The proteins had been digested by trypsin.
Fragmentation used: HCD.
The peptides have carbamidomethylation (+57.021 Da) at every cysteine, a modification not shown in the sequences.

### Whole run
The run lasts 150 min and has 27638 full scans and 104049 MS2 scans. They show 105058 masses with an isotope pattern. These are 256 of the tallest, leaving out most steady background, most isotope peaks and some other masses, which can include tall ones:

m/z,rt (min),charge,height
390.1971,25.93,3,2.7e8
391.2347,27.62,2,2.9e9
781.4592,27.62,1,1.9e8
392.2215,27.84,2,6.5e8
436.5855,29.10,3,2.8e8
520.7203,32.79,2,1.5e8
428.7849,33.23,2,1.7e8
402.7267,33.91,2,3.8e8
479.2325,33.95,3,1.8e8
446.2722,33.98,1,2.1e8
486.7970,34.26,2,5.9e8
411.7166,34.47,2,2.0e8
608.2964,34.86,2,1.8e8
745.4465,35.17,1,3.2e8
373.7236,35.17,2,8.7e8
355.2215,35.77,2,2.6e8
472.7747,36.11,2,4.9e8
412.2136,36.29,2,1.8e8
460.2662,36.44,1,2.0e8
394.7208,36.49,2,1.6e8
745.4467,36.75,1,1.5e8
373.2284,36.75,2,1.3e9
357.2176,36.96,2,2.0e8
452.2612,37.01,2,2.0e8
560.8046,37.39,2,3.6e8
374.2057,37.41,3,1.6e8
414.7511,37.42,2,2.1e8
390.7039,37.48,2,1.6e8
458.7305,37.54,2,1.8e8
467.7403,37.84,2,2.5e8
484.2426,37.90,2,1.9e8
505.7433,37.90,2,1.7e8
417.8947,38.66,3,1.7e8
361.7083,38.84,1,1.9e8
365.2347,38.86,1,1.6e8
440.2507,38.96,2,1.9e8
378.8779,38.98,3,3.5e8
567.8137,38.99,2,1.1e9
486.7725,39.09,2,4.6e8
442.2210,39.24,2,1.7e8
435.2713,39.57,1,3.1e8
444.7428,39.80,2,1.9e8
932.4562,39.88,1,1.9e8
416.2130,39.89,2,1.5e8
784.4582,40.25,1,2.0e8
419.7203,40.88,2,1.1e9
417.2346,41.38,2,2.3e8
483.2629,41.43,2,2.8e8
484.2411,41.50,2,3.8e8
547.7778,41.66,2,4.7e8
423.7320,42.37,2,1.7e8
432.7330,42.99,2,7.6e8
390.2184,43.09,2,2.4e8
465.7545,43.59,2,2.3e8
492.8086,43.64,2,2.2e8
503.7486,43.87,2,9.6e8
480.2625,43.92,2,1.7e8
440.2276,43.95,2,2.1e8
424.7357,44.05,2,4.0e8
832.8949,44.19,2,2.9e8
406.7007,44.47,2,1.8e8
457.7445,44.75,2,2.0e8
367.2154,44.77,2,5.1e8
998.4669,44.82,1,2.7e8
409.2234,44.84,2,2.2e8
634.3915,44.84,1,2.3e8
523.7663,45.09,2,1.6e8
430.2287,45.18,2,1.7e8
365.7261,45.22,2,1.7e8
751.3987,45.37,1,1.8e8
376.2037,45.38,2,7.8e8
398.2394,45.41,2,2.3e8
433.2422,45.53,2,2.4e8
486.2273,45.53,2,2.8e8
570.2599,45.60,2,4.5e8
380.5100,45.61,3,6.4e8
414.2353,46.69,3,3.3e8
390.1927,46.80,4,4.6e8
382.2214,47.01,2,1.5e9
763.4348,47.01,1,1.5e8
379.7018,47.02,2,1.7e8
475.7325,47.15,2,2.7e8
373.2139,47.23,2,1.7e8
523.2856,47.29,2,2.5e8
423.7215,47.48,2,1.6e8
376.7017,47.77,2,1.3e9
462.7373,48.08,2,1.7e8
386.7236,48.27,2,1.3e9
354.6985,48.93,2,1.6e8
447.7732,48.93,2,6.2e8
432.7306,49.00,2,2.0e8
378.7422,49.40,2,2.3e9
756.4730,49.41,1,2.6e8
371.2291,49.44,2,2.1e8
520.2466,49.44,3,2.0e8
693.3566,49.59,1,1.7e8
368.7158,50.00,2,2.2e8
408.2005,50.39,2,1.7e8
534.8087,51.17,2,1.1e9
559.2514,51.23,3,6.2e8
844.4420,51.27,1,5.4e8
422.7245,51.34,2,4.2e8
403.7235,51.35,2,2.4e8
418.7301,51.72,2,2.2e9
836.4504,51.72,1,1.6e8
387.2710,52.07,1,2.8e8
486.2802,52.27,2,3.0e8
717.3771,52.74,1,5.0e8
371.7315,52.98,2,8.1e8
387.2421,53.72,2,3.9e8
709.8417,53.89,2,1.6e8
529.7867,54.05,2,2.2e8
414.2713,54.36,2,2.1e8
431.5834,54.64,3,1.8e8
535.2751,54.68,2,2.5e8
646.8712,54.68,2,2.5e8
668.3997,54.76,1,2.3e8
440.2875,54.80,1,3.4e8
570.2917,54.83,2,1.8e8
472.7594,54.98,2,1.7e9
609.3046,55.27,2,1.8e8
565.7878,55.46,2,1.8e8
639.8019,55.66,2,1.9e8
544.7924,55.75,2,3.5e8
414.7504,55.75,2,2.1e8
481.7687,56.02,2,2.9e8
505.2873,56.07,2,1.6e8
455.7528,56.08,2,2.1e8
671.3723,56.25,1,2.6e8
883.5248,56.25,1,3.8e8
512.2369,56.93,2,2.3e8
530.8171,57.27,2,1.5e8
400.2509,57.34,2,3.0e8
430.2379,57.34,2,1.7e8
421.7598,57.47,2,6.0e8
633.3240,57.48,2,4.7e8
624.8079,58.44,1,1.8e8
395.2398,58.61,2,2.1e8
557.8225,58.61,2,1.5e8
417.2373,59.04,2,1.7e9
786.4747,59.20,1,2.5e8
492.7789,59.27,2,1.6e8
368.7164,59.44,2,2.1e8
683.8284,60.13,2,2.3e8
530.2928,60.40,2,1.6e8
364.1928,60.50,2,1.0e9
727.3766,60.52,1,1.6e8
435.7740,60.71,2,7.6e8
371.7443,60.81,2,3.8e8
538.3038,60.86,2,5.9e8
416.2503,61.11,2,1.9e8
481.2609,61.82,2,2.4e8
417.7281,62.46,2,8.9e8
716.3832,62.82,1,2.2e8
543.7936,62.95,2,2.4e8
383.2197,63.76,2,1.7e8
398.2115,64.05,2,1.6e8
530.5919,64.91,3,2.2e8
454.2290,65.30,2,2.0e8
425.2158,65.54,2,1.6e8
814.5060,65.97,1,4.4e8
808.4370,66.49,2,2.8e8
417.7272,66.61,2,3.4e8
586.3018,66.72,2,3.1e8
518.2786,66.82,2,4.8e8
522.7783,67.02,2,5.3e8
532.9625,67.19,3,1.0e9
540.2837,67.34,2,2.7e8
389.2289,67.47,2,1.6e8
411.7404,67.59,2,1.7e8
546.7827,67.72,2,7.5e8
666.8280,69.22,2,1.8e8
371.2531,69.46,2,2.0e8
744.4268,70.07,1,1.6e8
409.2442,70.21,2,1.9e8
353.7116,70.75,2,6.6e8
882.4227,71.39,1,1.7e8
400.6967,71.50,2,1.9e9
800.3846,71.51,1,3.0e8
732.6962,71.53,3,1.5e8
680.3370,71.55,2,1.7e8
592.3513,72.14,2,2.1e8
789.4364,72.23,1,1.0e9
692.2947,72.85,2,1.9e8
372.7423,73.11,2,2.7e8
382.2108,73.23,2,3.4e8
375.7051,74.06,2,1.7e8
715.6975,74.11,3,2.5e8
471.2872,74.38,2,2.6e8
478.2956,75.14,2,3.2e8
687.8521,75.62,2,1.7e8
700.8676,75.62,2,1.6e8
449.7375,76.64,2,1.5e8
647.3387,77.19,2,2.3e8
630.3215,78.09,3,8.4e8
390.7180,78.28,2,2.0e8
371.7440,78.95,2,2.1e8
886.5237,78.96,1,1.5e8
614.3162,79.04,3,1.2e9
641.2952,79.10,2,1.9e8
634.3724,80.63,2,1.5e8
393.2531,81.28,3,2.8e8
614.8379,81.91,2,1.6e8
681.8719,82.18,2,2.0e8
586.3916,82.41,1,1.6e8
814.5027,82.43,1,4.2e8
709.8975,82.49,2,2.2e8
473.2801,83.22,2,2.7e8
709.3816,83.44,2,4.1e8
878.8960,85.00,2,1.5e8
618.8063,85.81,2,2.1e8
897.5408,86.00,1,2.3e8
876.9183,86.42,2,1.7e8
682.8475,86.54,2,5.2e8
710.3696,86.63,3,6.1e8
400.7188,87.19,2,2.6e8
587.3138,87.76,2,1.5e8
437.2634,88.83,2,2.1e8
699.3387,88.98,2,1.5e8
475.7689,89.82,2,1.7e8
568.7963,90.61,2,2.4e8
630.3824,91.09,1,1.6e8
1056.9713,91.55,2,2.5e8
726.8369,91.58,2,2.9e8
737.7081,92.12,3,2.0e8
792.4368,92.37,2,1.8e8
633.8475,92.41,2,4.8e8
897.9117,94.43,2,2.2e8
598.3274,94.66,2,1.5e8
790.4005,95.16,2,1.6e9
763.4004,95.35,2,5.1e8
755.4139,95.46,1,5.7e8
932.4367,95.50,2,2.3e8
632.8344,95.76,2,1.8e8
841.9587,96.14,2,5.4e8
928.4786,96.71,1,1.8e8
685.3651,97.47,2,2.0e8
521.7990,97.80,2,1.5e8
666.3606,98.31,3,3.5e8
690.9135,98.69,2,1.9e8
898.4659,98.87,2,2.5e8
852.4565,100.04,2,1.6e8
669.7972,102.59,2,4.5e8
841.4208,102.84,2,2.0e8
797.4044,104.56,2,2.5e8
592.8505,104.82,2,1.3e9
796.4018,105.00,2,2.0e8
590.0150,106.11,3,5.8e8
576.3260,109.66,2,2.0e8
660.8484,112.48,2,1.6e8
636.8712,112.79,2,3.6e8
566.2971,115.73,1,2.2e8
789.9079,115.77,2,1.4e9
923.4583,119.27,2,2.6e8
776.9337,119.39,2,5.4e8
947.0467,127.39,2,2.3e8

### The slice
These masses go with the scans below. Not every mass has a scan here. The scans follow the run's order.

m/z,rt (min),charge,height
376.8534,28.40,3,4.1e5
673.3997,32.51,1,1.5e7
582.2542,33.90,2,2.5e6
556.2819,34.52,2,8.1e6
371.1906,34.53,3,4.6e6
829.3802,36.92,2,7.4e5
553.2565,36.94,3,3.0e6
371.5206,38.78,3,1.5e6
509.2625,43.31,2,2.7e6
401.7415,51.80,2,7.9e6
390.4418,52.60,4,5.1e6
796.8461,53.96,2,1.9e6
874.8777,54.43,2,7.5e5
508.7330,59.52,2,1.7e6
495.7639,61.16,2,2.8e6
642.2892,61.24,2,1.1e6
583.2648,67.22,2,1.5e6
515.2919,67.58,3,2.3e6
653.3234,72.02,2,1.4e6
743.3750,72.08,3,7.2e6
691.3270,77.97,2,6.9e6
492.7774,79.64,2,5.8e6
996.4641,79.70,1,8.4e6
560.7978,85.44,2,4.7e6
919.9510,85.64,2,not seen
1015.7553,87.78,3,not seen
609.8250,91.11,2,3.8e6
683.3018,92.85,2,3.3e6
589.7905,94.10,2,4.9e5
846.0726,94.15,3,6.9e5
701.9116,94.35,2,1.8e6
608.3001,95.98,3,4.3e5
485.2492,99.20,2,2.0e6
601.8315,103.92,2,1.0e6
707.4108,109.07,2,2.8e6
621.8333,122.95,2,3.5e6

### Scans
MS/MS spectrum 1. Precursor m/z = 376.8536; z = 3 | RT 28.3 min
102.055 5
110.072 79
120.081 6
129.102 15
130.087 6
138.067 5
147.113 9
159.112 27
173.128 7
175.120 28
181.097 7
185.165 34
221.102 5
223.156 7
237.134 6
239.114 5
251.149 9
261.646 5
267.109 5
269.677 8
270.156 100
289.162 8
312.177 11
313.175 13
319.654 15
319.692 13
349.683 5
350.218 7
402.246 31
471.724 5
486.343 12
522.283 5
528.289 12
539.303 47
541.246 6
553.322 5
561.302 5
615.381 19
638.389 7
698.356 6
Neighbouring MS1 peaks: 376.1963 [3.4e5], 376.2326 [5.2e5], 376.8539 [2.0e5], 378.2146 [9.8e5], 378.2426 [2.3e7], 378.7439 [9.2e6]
Likeliest peptide: SVPM(+15.99)HSAIDR (65%) or something unlisted (35%)
Annotation: 110.072 (Imm-H), 159.112 (a2), 175.120 (y1), 349.683 (y6^2+), 471.724 (y8^2+), 561.302 (y5), 698.356 (y6)

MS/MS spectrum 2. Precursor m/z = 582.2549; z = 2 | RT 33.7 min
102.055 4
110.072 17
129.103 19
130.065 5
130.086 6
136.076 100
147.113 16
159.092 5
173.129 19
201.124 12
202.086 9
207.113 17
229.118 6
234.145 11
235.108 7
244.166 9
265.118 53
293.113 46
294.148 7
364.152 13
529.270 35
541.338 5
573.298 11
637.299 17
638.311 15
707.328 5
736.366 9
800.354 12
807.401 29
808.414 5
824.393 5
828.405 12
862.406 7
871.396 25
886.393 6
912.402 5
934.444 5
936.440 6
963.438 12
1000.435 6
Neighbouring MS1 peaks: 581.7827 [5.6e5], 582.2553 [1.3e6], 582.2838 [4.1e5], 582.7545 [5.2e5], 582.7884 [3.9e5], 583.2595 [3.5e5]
Likeliest peptide: YEAYSQQM(+15.99)K (99%)
Annotation: 102.055 (Imm-E), 129.103 (y1-18), 130.086 (y1-17), 136.076 (Imm-Y), 147.113 (y1), 207.113 (int(AY-28)), 235.108 (int(AY)), 265.118 (a2), 293.113 (b2), 294.148 (y2), 364.152 (b3), 573.298 (y5-64), 637.299 (y5), 736.366 (y6-64), 800.354 (y6), 807.401 (y7-64), 871.396 (y7), 936.440 (y8-64), 1000.435 (y8)

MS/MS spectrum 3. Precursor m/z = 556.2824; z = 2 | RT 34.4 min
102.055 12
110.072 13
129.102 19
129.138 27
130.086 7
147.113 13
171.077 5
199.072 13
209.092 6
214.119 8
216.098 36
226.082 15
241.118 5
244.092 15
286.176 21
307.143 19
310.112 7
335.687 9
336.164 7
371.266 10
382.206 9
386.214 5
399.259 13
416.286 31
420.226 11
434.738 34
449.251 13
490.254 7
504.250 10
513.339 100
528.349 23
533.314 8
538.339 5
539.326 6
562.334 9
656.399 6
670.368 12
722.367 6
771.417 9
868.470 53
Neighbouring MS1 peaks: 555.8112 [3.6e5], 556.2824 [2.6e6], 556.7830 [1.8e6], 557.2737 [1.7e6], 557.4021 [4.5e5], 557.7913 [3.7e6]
Likeliest peptide: NEPTHIICK (99%)
Annotation: 102.055 (Imm-E), 110.072 (Imm-H), 129.102 (y1-18), 130.086 (y1-17), 147.113 (y1), 216.098 (a2), 226.082 (b2-18), 244.092 (b2), 307.143 (y2), 335.687 (y5^2+), 336.164 (int(PTH)), 386.214 (y6^2+), 420.226 (y3), 434.738 (y7^2+), 449.251 (int(PTHI)), 490.254 (y8-18^2+), 533.314 (y4), 562.334 (int(PTHII)), 670.368 (y5), 722.367 (int(PTHIIC)), 771.417 (y6), 868.470 (y7)

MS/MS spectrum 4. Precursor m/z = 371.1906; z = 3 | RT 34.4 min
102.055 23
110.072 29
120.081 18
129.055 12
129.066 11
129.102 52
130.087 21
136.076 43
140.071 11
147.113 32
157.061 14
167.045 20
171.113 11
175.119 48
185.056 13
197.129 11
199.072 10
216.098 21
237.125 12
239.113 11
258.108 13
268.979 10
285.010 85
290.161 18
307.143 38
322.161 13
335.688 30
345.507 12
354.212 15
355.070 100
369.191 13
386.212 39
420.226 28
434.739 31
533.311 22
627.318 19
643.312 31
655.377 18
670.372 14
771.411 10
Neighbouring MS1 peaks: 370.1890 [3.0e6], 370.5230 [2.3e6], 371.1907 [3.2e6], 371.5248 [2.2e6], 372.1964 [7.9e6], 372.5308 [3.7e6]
Same neutral mass as scan 3, in a different charge state and at about the same time. Shared peaks include that scan's y2, y3, y4, y5, y5^2+, y6, y6^2+ and y7^2+.
Likeliest peptide: NEPTHIICK (99%)
Annotation: 102.055 (Imm-E), 110.072 (Imm-H), 129.102 (y1-18), 130.087 (y1-17), 147.113 (y1), 216.098 (a2), 290.161 (y7^3+), 307.143 (y2), 335.688 (y5^2+), 386.212 (y6^2+), 420.226 (y3), 434.739 (y7^2+), 533.311 (y4), 670.372 (y5), 771.411 (y6)

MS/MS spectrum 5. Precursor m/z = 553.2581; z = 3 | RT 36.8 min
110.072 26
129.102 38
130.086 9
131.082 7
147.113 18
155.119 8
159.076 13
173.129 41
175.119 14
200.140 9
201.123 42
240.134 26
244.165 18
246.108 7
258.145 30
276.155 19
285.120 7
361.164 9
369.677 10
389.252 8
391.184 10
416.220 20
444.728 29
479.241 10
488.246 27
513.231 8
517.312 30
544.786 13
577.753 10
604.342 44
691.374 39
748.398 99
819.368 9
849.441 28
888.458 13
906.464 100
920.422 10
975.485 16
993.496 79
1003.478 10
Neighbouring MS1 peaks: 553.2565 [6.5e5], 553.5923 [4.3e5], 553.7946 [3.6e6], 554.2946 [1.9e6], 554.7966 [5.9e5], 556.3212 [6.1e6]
Likeliest peptide: KELDHDTADEIDEK (99%)
Annotation: 110.072 (Imm-H), 129.102 (y1-18), 130.086 (y1-17), 147.113 (y1), 240.134 (b2-18), 258.145 (b2), 276.155 (y2), 361.164 (b6-17^2+), 369.677 (b6^2+), 391.184 (y3), 513.231 (b9^2+), 577.753 (b10^2+), 819.368 (y7), 920.422 (y8)

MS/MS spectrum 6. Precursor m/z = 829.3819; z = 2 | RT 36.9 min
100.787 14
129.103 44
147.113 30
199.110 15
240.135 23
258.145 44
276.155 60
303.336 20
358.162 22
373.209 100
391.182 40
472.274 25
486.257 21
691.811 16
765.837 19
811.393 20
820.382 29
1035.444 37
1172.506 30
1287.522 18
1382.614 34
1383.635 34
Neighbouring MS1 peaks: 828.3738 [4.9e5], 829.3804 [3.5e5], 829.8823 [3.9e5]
Same neutral mass as scan 5, at another charge and at about the same time. Recurring here: scan 5's b2, y1, y2 and y3.
Likeliest peptide: KELDHDTADEIDEK (99%)
Annotation: 129.103 (y1-18), 147.113 (y1), 240.135 (b2-18), 258.145 (b2), 276.155 (y2), 358.162 (int(ELD)), 391.182 (y3), 486.257 (b4), 691.811 (b12^2+), 820.382 (prec-18^2+), 1035.444 (y9), 1172.506 (y10), 1287.522 (y11), 1382.614 (b12)

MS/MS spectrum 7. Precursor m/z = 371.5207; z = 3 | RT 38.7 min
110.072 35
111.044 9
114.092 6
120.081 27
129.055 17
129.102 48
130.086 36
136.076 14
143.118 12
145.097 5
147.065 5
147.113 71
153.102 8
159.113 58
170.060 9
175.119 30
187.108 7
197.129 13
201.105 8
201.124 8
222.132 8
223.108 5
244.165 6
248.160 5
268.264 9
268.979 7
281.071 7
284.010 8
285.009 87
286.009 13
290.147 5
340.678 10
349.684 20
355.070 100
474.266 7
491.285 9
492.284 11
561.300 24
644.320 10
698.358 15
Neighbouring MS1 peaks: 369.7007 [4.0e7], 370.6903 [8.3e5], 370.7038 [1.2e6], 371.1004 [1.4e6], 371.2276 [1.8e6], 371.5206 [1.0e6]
Likeliest peptide: SVPMHSAIDR (99%)
Annotation: 110.072 (Imm-H), 159.113 (a2), 175.119 (y1), 187.108 (b2), 290.147 (y2), 340.678 (y6-18^2+), 349.684 (y6^2+), 474.266 (y4), 561.300 (y5), 698.358 (y6)

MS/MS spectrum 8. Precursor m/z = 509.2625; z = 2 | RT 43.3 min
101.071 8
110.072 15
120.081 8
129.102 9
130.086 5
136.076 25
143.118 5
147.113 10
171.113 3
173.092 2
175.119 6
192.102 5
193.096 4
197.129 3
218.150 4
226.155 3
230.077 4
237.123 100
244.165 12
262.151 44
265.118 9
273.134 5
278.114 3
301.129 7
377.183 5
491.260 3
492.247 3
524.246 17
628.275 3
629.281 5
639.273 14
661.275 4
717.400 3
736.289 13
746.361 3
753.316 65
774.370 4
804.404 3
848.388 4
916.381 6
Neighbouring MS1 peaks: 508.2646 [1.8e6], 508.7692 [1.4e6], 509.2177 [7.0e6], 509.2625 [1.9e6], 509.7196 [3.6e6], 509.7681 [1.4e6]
Likeliest peptide: HYISCIPK (99%)
Annotation: 110.072 (Imm-H), 129.102 (y1-18), 130.086 (y1-17), 136.076 (Imm-Y), 147.113 (y1), 226.155 (y2-18), 244.165 (y2), 273.134 (a2), 301.129 (b2), 661.275 (b5), 717.400 (y6)

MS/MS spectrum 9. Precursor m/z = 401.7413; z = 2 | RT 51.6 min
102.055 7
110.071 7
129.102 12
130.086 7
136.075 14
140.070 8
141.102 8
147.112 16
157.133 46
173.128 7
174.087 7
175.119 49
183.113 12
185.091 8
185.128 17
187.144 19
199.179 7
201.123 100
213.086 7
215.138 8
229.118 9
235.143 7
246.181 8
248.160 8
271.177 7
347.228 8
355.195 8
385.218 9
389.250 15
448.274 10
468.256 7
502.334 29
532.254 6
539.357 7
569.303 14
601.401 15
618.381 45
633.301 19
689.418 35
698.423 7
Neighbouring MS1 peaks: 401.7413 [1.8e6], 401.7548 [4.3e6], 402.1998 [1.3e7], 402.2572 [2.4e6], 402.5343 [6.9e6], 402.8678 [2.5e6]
Likeliest peptide: NSVITIR (98%)
Annotation: 174.087 (a2), 175.119 (y1), 271.177 (y2-17), 389.250 (y3), 502.334 (y4), 601.401 (y5)
Likely co-fragmented peptide: LAGITTVK [z=2] - 147.112 (y1), 185.128 (b2), 246.181 (y2), 347.228 (y3), 448.274 (y4), 618.381 (y6), 689.418 (y7)

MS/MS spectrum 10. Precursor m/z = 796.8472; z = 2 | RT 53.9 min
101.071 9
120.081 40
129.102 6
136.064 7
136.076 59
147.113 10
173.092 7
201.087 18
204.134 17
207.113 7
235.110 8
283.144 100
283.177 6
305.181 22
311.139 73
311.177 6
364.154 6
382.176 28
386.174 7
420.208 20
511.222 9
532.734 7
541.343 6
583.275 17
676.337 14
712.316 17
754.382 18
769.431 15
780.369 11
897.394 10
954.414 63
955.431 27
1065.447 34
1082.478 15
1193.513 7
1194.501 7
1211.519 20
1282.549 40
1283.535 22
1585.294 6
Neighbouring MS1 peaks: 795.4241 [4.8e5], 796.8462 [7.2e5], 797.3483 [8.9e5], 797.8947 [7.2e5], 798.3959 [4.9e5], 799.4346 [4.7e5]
Likeliest peptide: FYAEQGGQEYDTGK (99%)
Annotation: 101.071 (Imm-Q), 120.081 (Imm-F), 129.102 (y1-18), 136.076 (Imm-Y), 147.113 (y1), 173.092 (int(AE-28)), 201.087 (int(AE)), 204.134 (y2), 207.113 (int(YA-28)), 235.110 (int(YA)), 283.144 (a2), 305.181 (y3), 311.139 (b2), 382.176 (b3), 420.208 (y4), 511.222 (b4), 532.734 (y10-18^2+), 583.275 (y5), 712.316 (y6), 897.394 (y8), 954.414 (y9), 1065.447 (y10-17), 1082.478 (y10), 1193.513 (y11-18), 1194.501 (y11-17), 1211.519 (y11), 1282.549 (y12)

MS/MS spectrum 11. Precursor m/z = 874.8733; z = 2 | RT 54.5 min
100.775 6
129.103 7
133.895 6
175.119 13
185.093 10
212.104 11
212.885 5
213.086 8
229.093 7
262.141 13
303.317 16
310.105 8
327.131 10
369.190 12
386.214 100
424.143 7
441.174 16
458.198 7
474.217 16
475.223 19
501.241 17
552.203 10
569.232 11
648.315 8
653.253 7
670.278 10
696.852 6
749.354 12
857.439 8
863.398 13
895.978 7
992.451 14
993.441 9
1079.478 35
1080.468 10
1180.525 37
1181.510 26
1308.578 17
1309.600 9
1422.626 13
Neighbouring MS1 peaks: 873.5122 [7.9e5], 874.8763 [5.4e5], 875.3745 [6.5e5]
Likeliest peptide: DPNNQTSENTFDPNR (99%)
Annotation: 175.119 (y1), 185.093 (a2), 212.104 (int(PN)), 213.086 (b2), 229.093 (int(NN)), 310.105 (b3-17), 327.131 (b3), 369.190 (y3-17), 386.214 (y3), 424.143 (b4-17), 441.174 (b4), 458.198 (int(NNQT)), 501.241 (y4), 552.203 (b5-17), 569.232 (b5), 648.315 (y5), 653.253 (b6-17), 670.278 (b6), 749.354 (y6), 863.398 (y7), 992.451 (y8), 1079.478 (y9), 1180.525 (y10), 1308.578 (y11), 1422.626 (y12)

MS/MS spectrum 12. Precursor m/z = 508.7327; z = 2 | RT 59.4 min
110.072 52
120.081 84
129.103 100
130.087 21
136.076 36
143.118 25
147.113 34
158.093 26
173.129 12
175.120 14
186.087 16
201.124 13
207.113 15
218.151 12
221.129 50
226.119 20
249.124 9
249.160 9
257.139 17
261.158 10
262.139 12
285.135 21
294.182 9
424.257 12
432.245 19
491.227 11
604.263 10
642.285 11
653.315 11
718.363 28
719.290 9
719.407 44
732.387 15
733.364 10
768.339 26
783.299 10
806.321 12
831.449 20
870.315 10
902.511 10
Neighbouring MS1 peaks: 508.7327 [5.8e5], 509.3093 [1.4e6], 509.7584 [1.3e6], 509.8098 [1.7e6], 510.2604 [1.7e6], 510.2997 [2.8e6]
Likeliest peptide: TFDYEVDK (99%)
Annotation: 120.081 (Imm-F), 129.103 (y1-18), 130.087 (y1-17), 136.076 (Imm-Y), 147.113 (y1), 221.129 (a2), 249.124 (b2), 262.139 (y2), 653.315 (y5), 768.339 (y6)

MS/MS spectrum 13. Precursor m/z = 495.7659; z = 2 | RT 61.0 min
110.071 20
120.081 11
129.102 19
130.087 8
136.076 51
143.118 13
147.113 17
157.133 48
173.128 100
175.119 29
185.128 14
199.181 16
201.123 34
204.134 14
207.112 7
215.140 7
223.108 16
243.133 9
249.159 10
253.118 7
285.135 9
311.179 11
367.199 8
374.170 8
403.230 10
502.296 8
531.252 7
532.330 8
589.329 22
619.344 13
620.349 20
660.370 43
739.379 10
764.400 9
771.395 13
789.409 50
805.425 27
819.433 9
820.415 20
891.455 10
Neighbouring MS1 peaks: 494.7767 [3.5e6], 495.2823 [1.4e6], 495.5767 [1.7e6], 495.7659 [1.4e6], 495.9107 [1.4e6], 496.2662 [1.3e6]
Likeliest peptide: SLEASVIDR picked at isotope +1 (99%)
Annotation: 173.128 (a2), 175.119 (y1), 201.123 (b2), 215.140 (int(LE-28)), 243.133 (int(LE)), 403.230 (y3), 502.296 (y4), 589.329 (y5), 660.370 (y6), 771.395 (y7-18), 789.409 (y7)

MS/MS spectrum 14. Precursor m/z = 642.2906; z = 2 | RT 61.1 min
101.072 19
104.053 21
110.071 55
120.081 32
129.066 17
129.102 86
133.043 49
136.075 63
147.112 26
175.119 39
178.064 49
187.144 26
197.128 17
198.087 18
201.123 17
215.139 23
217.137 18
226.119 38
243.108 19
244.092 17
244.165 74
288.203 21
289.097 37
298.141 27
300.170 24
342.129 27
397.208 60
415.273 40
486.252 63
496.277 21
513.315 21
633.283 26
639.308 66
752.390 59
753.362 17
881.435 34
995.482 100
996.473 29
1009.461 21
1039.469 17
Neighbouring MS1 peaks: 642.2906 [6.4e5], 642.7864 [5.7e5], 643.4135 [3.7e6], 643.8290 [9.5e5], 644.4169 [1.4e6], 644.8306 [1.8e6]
Likeliest peptide: CQNELSTFER (99%)
Annotation: 101.072 (Imm-Q), 120.081 (Imm-F), 133.043 (a1), 175.119 (y1), 289.097 (b2), 633.283 (prec-18^2+), 639.308 (y5), 752.390 (y6), 881.435 (y7), 995.482 (y8)

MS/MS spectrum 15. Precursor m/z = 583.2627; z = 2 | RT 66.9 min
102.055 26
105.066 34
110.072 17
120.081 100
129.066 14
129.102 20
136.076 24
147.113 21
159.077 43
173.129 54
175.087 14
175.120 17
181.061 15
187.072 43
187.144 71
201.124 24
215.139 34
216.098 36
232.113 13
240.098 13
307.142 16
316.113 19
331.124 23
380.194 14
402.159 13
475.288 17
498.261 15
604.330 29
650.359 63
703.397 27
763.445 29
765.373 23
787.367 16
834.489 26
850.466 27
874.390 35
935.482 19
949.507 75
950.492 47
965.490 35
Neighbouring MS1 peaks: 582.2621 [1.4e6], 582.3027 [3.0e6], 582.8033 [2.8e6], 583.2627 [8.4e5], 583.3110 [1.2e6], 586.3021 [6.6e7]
Likeliest peptide: SGFSNYSFEK (70%) or something unlisted (30%)
Annotation: 102.055 (Imm-E), 120.081 (Imm-F), 129.102 (y1-18), 136.076 (Imm-Y), 147.113 (y1), 787.367 (y6), 874.390 (y7)

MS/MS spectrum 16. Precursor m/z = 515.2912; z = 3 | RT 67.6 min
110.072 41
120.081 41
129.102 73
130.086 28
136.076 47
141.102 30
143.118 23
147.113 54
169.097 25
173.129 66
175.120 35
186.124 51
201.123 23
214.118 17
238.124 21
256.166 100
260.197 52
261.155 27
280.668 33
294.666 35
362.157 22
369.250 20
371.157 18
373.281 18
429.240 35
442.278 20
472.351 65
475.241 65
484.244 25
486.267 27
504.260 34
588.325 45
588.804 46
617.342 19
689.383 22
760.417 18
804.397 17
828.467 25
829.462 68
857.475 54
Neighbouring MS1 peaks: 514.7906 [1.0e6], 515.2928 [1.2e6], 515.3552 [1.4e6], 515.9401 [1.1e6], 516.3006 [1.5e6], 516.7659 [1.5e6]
Likeliest peptide: HSHLLVPASDLINK (99%)
Annotation: 110.072 (Imm-H), 129.102 (y1-18), 130.086 (y1-17), 147.113 (y1), 238.124 (b4^2+), 261.155 (y2), 294.666 (b5^2+), 362.157 (b3), 371.157 (int(PASD)), 429.240 (y8^2+), 475.241 (b4), 588.325 (b5), 689.383 (y6), 760.417 (y7), 857.475 (y8)

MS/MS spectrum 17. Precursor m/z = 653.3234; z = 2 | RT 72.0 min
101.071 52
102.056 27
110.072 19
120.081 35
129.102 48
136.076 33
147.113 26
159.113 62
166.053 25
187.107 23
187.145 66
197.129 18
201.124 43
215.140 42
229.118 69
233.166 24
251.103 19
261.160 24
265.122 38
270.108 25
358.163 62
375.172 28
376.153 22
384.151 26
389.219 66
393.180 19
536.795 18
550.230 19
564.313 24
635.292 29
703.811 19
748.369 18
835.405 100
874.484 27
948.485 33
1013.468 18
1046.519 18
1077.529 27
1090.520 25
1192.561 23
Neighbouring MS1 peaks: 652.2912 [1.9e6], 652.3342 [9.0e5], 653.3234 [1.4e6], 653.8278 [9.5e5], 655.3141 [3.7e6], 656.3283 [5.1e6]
Likeliest peptide: LDEISLTEEEK (99%)
Annotation: 102.056 (Imm-E), 129.102 (y1-18), 147.113 (y1), 201.124 (a2), 229.118 (b2), 358.163 (b3), 635.292 (y5), 748.369 (y6), 835.405 (y7), 948.485 (y8), 1077.529 (y9), 1192.561 (y10)

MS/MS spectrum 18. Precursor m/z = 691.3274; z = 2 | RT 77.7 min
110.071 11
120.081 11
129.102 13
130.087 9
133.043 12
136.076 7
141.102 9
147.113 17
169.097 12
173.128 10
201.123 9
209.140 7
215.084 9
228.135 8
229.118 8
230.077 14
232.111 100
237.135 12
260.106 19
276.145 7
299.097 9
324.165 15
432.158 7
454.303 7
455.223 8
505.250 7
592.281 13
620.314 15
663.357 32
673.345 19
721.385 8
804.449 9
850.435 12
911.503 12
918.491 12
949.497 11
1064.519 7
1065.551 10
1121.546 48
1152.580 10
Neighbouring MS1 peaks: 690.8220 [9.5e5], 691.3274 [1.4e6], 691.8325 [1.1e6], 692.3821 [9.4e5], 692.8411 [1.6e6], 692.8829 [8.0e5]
Likeliest peptide: NDSFNINTDTLK (90%)
Annotation: 120.081 (Imm-F), 129.102 (y1-18), 130.087 (y1-17), 147.113 (y1), 230.077 (b2), 299.097 (b3-18), 673.345 (y6-18), 804.449 (y7), 918.491 (y8), 1065.551 (y9), 1152.580 (y10)

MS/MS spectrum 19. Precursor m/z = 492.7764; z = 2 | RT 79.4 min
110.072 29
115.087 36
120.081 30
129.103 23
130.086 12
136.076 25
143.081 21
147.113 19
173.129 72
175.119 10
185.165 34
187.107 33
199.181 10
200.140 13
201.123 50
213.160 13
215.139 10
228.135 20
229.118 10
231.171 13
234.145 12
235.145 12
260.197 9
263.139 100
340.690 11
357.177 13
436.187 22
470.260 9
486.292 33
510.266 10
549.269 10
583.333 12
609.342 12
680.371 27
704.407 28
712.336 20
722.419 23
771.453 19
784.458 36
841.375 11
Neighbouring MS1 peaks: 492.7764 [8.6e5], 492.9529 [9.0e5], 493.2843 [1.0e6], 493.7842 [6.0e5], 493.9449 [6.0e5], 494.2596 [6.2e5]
Likeliest peptide: IVLHTASPF (25%) or something unlisted (75%)
Annotation: 110.072 (Imm-H), 120.081 (Imm-F), 185.165 (a2), 213.160 (b2), 263.139 (y2), 357.177 (int(TASP)), 704.407 (b7-18), 722.419 (b7)

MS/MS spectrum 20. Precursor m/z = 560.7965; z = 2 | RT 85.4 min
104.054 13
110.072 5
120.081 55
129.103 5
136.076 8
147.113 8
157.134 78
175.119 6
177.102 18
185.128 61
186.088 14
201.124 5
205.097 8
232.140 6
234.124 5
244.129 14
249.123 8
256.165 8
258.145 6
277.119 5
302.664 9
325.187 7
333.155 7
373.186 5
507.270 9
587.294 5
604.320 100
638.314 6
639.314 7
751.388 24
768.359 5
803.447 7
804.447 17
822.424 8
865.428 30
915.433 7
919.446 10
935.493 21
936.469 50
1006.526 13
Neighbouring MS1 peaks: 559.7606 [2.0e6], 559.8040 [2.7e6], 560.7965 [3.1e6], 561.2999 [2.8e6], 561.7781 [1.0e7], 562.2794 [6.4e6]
Likeliest peptide: ALANFPFQGR (99%)
Annotation: 120.081 (Imm-F), 157.134 (a2), 175.119 (y1), 185.128 (b2), 186.088 (int(AN)), 232.140 (y2), 256.165 (b3), 302.664 (y5^2+), 333.155 (int(ANF)), 373.186 (int(PFQ)), 507.270 (y4), 587.294 (y5-17), 604.320 (y5), 751.388 (y6), 865.428 (y7), 919.446 (y8-17), 936.469 (y8)

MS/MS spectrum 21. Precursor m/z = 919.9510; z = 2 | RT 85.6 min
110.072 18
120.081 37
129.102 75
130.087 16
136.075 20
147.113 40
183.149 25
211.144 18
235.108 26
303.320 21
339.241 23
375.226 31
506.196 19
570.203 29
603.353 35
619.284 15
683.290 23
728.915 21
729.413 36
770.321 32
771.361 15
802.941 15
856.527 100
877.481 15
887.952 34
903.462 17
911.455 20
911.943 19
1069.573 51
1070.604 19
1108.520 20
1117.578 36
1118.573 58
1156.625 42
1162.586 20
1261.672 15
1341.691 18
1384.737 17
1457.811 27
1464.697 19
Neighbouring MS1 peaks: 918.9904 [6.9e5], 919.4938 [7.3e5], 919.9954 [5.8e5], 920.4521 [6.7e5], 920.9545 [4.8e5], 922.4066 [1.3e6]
Likeliest peptide: (+42.01)-M(+15.99)EHNLSPLQQEVLDK (90%)
Annotation: 110.072 (Imm-H), 129.102 (y1-18), 130.087 (y1-17), 147.113 (y1), 375.226 (y3), 570.203 (b4), 683.290 (b5), 770.321 (b6), 911.455 (prec-17^2+), 1108.520 (b9), 1156.625 (y10), 1464.697 (b12)

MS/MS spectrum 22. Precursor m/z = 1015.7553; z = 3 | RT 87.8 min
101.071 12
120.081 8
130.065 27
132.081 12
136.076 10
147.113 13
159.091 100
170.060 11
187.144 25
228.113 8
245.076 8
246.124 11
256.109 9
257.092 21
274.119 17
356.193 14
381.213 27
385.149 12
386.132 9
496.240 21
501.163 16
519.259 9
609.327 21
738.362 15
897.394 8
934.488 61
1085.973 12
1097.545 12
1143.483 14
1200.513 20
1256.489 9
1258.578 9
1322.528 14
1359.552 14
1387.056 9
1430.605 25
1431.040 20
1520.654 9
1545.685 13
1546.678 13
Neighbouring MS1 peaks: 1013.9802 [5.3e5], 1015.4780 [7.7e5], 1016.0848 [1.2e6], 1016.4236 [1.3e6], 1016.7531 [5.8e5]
Likeliest peptide: WSEDENDTEEQHSNSCYPVEIDSFK (90%)
Annotation: 101.071 (Imm-Q), 120.081 (Imm-F), 136.076 (Imm-Y), 147.113 (y1), 159.091 (Imm-W), 245.076 (int(ED)), 246.124 (a2), 256.109 (b2-18), 274.119 (b2), 381.213 (y3), 385.149 (b3-18), 496.240 (y4), 609.327 (y5), 738.362 (y6), 897.394 (y15-17^2+), 934.488 (y8), 1097.545 (y9), 1545.685 (y13), 1546.678 (y13 isotope)

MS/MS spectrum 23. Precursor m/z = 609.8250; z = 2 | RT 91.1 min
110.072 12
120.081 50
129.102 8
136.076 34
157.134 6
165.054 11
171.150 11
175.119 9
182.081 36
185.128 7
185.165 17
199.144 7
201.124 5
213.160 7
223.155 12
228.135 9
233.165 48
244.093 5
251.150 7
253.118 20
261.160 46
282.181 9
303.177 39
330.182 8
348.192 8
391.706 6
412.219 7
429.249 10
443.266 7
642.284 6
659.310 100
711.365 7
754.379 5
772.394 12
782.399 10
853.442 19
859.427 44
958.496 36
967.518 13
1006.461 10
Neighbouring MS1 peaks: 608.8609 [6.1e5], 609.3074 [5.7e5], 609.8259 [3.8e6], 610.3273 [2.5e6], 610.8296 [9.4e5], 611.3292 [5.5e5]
Likeliest peptide: FLVSLPGSDQR (99%)
Annotation: 120.081 (Imm-F), 175.119 (y1), 185.165 (int(LV-28)), 201.124 (int(SL)), 213.160 (int(LV)), 233.165 (a2), 244.093 (int(DQ)), 261.160 (b2), 303.177 (y2), 429.249 (b4-18), 642.284 (y6-17), 659.310 (y6), 754.379 (y7-18), 772.394 (y7), 859.427 (y8), 958.496 (y9)

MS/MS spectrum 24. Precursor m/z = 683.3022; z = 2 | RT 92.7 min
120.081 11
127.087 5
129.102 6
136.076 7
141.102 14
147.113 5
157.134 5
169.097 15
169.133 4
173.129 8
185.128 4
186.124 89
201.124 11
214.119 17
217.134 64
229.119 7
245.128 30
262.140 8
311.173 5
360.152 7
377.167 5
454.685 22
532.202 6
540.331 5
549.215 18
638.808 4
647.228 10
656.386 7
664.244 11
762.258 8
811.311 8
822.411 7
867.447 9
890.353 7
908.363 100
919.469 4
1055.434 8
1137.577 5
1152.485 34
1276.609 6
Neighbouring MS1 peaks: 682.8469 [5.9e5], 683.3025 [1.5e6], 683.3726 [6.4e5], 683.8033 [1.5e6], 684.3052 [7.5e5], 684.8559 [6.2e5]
Likeliest peptide: NVPFPFDGDDDK (99%)
Annotation: 120.081 (Imm-F), 129.102 (y1-18), 147.113 (y1), 186.124 (a2), 214.119 (b2), 217.134 (int(PF-28)), 245.128 (int(PF)), 262.140 (y2), 311.173 (b3), 360.152 (int(PFD)), 377.167 (y3), 454.685 (y8^2+), 532.202 (int(PFDGD)), 549.215 (y5), 647.228 (int(PFDGDD)), 664.244 (y6), 811.311 (y7), 890.353 (y8-18), 908.363 (y8), 1055.434 (y9), 1152.485 (y10)

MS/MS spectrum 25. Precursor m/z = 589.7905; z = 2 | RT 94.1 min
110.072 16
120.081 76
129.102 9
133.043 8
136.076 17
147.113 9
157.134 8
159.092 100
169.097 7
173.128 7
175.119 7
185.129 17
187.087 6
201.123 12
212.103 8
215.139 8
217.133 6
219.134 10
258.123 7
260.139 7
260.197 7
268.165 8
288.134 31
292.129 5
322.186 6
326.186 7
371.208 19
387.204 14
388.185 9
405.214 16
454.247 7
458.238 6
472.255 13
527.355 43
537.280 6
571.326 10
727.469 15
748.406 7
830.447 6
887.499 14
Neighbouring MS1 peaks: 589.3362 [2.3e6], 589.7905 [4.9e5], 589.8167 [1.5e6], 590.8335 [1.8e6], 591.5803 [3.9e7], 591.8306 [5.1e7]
Likeliest peptide: none found

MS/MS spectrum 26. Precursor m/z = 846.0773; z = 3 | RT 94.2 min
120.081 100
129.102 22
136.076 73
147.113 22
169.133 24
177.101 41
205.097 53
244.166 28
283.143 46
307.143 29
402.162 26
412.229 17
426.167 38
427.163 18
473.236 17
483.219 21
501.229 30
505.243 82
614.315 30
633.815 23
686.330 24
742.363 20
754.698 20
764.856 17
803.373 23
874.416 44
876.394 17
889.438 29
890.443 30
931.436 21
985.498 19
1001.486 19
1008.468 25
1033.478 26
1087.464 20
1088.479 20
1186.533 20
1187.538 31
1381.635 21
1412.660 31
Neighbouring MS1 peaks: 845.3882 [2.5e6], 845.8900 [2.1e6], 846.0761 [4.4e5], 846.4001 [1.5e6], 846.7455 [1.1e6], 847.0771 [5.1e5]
Likeliest peptide: GFFGLSSNNSISSNNEQDILHQK (60%) or something unlisted (40%)
Annotation: 120.081 (Imm-F), 129.102 (y1-18), 147.113 (y1), 177.101 (a2), 205.097 (b2), 412.229 (y3), 1186.533 (b22-18^2+), 1412.660 (b14)

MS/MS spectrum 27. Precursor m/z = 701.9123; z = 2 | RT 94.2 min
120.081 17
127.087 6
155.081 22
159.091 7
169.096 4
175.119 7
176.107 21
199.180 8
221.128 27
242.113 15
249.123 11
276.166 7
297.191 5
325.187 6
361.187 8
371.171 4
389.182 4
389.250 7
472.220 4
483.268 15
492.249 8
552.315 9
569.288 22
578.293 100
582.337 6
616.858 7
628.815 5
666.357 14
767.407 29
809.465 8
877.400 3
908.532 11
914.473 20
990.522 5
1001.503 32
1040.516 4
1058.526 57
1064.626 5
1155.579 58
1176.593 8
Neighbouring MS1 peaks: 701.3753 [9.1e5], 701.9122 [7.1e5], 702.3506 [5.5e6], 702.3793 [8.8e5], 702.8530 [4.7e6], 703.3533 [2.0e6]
Likeliest peptide: GIPAGVVNIVPGPGR (90%)
Annotation: 175.119 (y1), 483.268 (y5), 582.337 (y6), 616.858 (y13^2+), 809.465 (y8), 908.532 (y9), 1064.626 (y11)

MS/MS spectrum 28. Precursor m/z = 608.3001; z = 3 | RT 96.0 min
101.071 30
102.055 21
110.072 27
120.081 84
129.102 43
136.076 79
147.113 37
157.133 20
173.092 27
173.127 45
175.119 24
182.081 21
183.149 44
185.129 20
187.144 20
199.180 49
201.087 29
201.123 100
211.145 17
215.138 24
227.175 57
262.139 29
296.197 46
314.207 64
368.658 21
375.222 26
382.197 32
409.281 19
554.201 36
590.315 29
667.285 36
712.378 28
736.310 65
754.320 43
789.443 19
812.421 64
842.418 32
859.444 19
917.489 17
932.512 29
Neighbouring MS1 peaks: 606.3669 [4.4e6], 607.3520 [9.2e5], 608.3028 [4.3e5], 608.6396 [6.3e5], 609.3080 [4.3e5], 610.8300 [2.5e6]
Relative to scan 21, the neutral mass is about 16.01 Da lighter. The peaks in common include scan 21's y1 and y3. Shifted by that mass: that scan's b4 to 554.201, b5 to 667.285, b6 to 754.320.
Likeliest peptide: (+42.01)-MEHNLSPLQQEVLDK (90%)
Annotation: 101.071 (Imm-Q), 102.055 (Imm-E), 110.072 (Imm-H), 129.102 (y1-18), 147.113 (y1), 262.139 (y2), 368.658 (b6-18^2+), 375.222 (y3), 554.201 (b4), 667.285 (b5), 736.310 (b6-18), 754.320 (b6), 842.418 (y7-17), 859.444 (y7)

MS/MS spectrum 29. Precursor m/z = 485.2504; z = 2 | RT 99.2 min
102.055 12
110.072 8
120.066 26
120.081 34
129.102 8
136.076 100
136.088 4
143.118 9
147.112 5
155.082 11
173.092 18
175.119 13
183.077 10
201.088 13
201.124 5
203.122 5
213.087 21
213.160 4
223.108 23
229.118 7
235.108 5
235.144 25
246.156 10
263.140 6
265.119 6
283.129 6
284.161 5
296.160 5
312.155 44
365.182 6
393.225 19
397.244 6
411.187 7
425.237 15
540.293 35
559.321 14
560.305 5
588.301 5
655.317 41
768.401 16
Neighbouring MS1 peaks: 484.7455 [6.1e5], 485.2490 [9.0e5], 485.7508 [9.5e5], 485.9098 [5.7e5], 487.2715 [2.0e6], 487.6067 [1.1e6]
Likeliest peptide: no reliable match

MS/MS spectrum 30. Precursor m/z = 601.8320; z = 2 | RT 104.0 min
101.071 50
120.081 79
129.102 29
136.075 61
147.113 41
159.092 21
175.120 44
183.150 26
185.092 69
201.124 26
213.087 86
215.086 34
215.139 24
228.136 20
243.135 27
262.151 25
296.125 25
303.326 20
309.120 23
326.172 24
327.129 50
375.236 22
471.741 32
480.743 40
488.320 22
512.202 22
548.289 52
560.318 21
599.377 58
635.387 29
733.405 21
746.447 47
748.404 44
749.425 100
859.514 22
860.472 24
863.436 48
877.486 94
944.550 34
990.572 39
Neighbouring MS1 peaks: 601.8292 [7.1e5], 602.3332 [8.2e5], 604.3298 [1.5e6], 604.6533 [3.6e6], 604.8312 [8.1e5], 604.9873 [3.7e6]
Likeliest peptide: DPLQNFIISR (99%)
Annotation: 101.071 (Imm-Q), 120.081 (Imm-F), 175.120 (y1), 185.092 (a2), 201.124 (int(IS)), 213.087 (b2), 262.151 (y2), 326.172 (b3), 375.236 (y3), 488.320 (y4), 635.387 (y5), 749.425 (y6), 860.472 (y7-17), 877.486 (y7), 990.572 (y8)

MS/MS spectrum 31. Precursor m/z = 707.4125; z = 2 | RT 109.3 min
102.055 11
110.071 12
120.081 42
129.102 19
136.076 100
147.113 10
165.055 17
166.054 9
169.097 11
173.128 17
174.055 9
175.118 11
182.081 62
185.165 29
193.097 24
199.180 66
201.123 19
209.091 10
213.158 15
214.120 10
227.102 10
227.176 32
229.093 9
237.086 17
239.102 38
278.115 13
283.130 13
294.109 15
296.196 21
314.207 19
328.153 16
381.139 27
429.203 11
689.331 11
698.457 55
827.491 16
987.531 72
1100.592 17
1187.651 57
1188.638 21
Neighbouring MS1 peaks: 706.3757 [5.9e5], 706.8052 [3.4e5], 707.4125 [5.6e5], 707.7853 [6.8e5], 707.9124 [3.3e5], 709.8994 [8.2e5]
Likeliest peptide: LLSICEPLIISR (99%)
Annotation: 102.055 (Imm-E), 175.118 (y1), 199.180 (a2), 227.176 (b2), 296.196 (b3-18), 314.207 (b3), 698.457 (y6), 827.491 (y7), 987.531 (y8), 1100.592 (y9), 1187.651 (y10)

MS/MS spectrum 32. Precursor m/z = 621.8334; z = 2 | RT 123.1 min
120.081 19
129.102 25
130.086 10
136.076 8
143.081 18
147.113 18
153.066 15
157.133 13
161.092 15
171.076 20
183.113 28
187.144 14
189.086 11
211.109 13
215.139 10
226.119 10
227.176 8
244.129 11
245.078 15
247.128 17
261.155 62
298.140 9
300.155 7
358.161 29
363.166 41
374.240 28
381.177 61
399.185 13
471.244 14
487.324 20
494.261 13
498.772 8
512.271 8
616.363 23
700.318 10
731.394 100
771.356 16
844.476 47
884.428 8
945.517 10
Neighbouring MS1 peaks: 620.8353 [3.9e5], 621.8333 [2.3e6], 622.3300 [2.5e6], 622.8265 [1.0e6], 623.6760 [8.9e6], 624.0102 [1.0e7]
Likeliest peptide: (-17.03)-QVSTLDELLNK (99%)
Annotation: 129.102 (y1-18), 130.086 (y1-17), 147.113 (y1), 161.092 (int(ST-28)), 171.076 (int(ST-18)), 183.113 (a2), 187.144 (int(TL-28)), 189.086 (int(ST)), 211.109 (b2), 215.139 (int(TL)), 227.176 (int(LL)), 244.129 (y2-17), 245.078 (int(DE)), 261.155 (y2), 298.140 (b3), 358.161 (int(LDE)), 374.240 (y3), 381.177 (b4-18), 399.185 (b4), 471.244 (int(LDEL)), 487.324 (y4), 494.261 (b5-18), 512.271 (b5), 616.363 (y5), 731.394 (y6), 844.476 (y7), 945.517 (y8)

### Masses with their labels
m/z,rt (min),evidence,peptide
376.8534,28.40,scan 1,SVPM(+15.99)HSAIDR (uncertain)
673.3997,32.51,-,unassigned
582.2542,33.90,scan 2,YEAYSQQM(+15.99)K
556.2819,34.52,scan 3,NEPTHIICK
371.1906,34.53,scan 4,NEPTHIICK
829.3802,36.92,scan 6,KELDHDTADEIDEK
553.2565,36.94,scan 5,KELDHDTADEIDEK
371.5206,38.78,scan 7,SVPMHSAIDR
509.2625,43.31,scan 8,HYISCIPK
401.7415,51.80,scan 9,NSVITIR
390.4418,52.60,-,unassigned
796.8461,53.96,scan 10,FYAEQGGQEYDTGK
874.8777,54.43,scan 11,DPNNQTSENTFDPNR
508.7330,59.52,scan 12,TFDYEVDK
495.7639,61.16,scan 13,SLEASVIDR picked at isotope +1
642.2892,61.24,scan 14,CQNELSTFER
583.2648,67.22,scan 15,SGFSNYSFEK (uncertain)
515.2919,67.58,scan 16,HSHLLVPASDLINK
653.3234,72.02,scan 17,LDEISLTEEEK
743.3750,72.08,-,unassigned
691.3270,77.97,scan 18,NDSFNINTDTLK
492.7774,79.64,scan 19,IVLHTASPF (only a guess)
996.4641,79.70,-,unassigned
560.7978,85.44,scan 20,ALANFPFQGR
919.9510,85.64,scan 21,(+42.01)-M(+15.99)EHNLSPLQQEVLDK
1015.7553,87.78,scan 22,WSEDENDTEEQHSNSCYPVEIDSFK
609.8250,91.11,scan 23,FLVSLPGSDQR
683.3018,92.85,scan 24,NVPFPFDGDDDK
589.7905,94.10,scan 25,unassigned
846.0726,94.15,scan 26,GFFGLSSNNSISSNNEQDILHQK (uncertain)
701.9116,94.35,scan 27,GIPAGVVNIVPGPGR
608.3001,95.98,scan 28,(+42.01)-MEHNLSPLQQEVLDK
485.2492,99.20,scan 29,unassigned
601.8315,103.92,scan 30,DPLQNFIISR
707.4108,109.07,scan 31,LLSICEPLIISR
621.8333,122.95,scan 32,(-17.03)-QVSTLDELLNK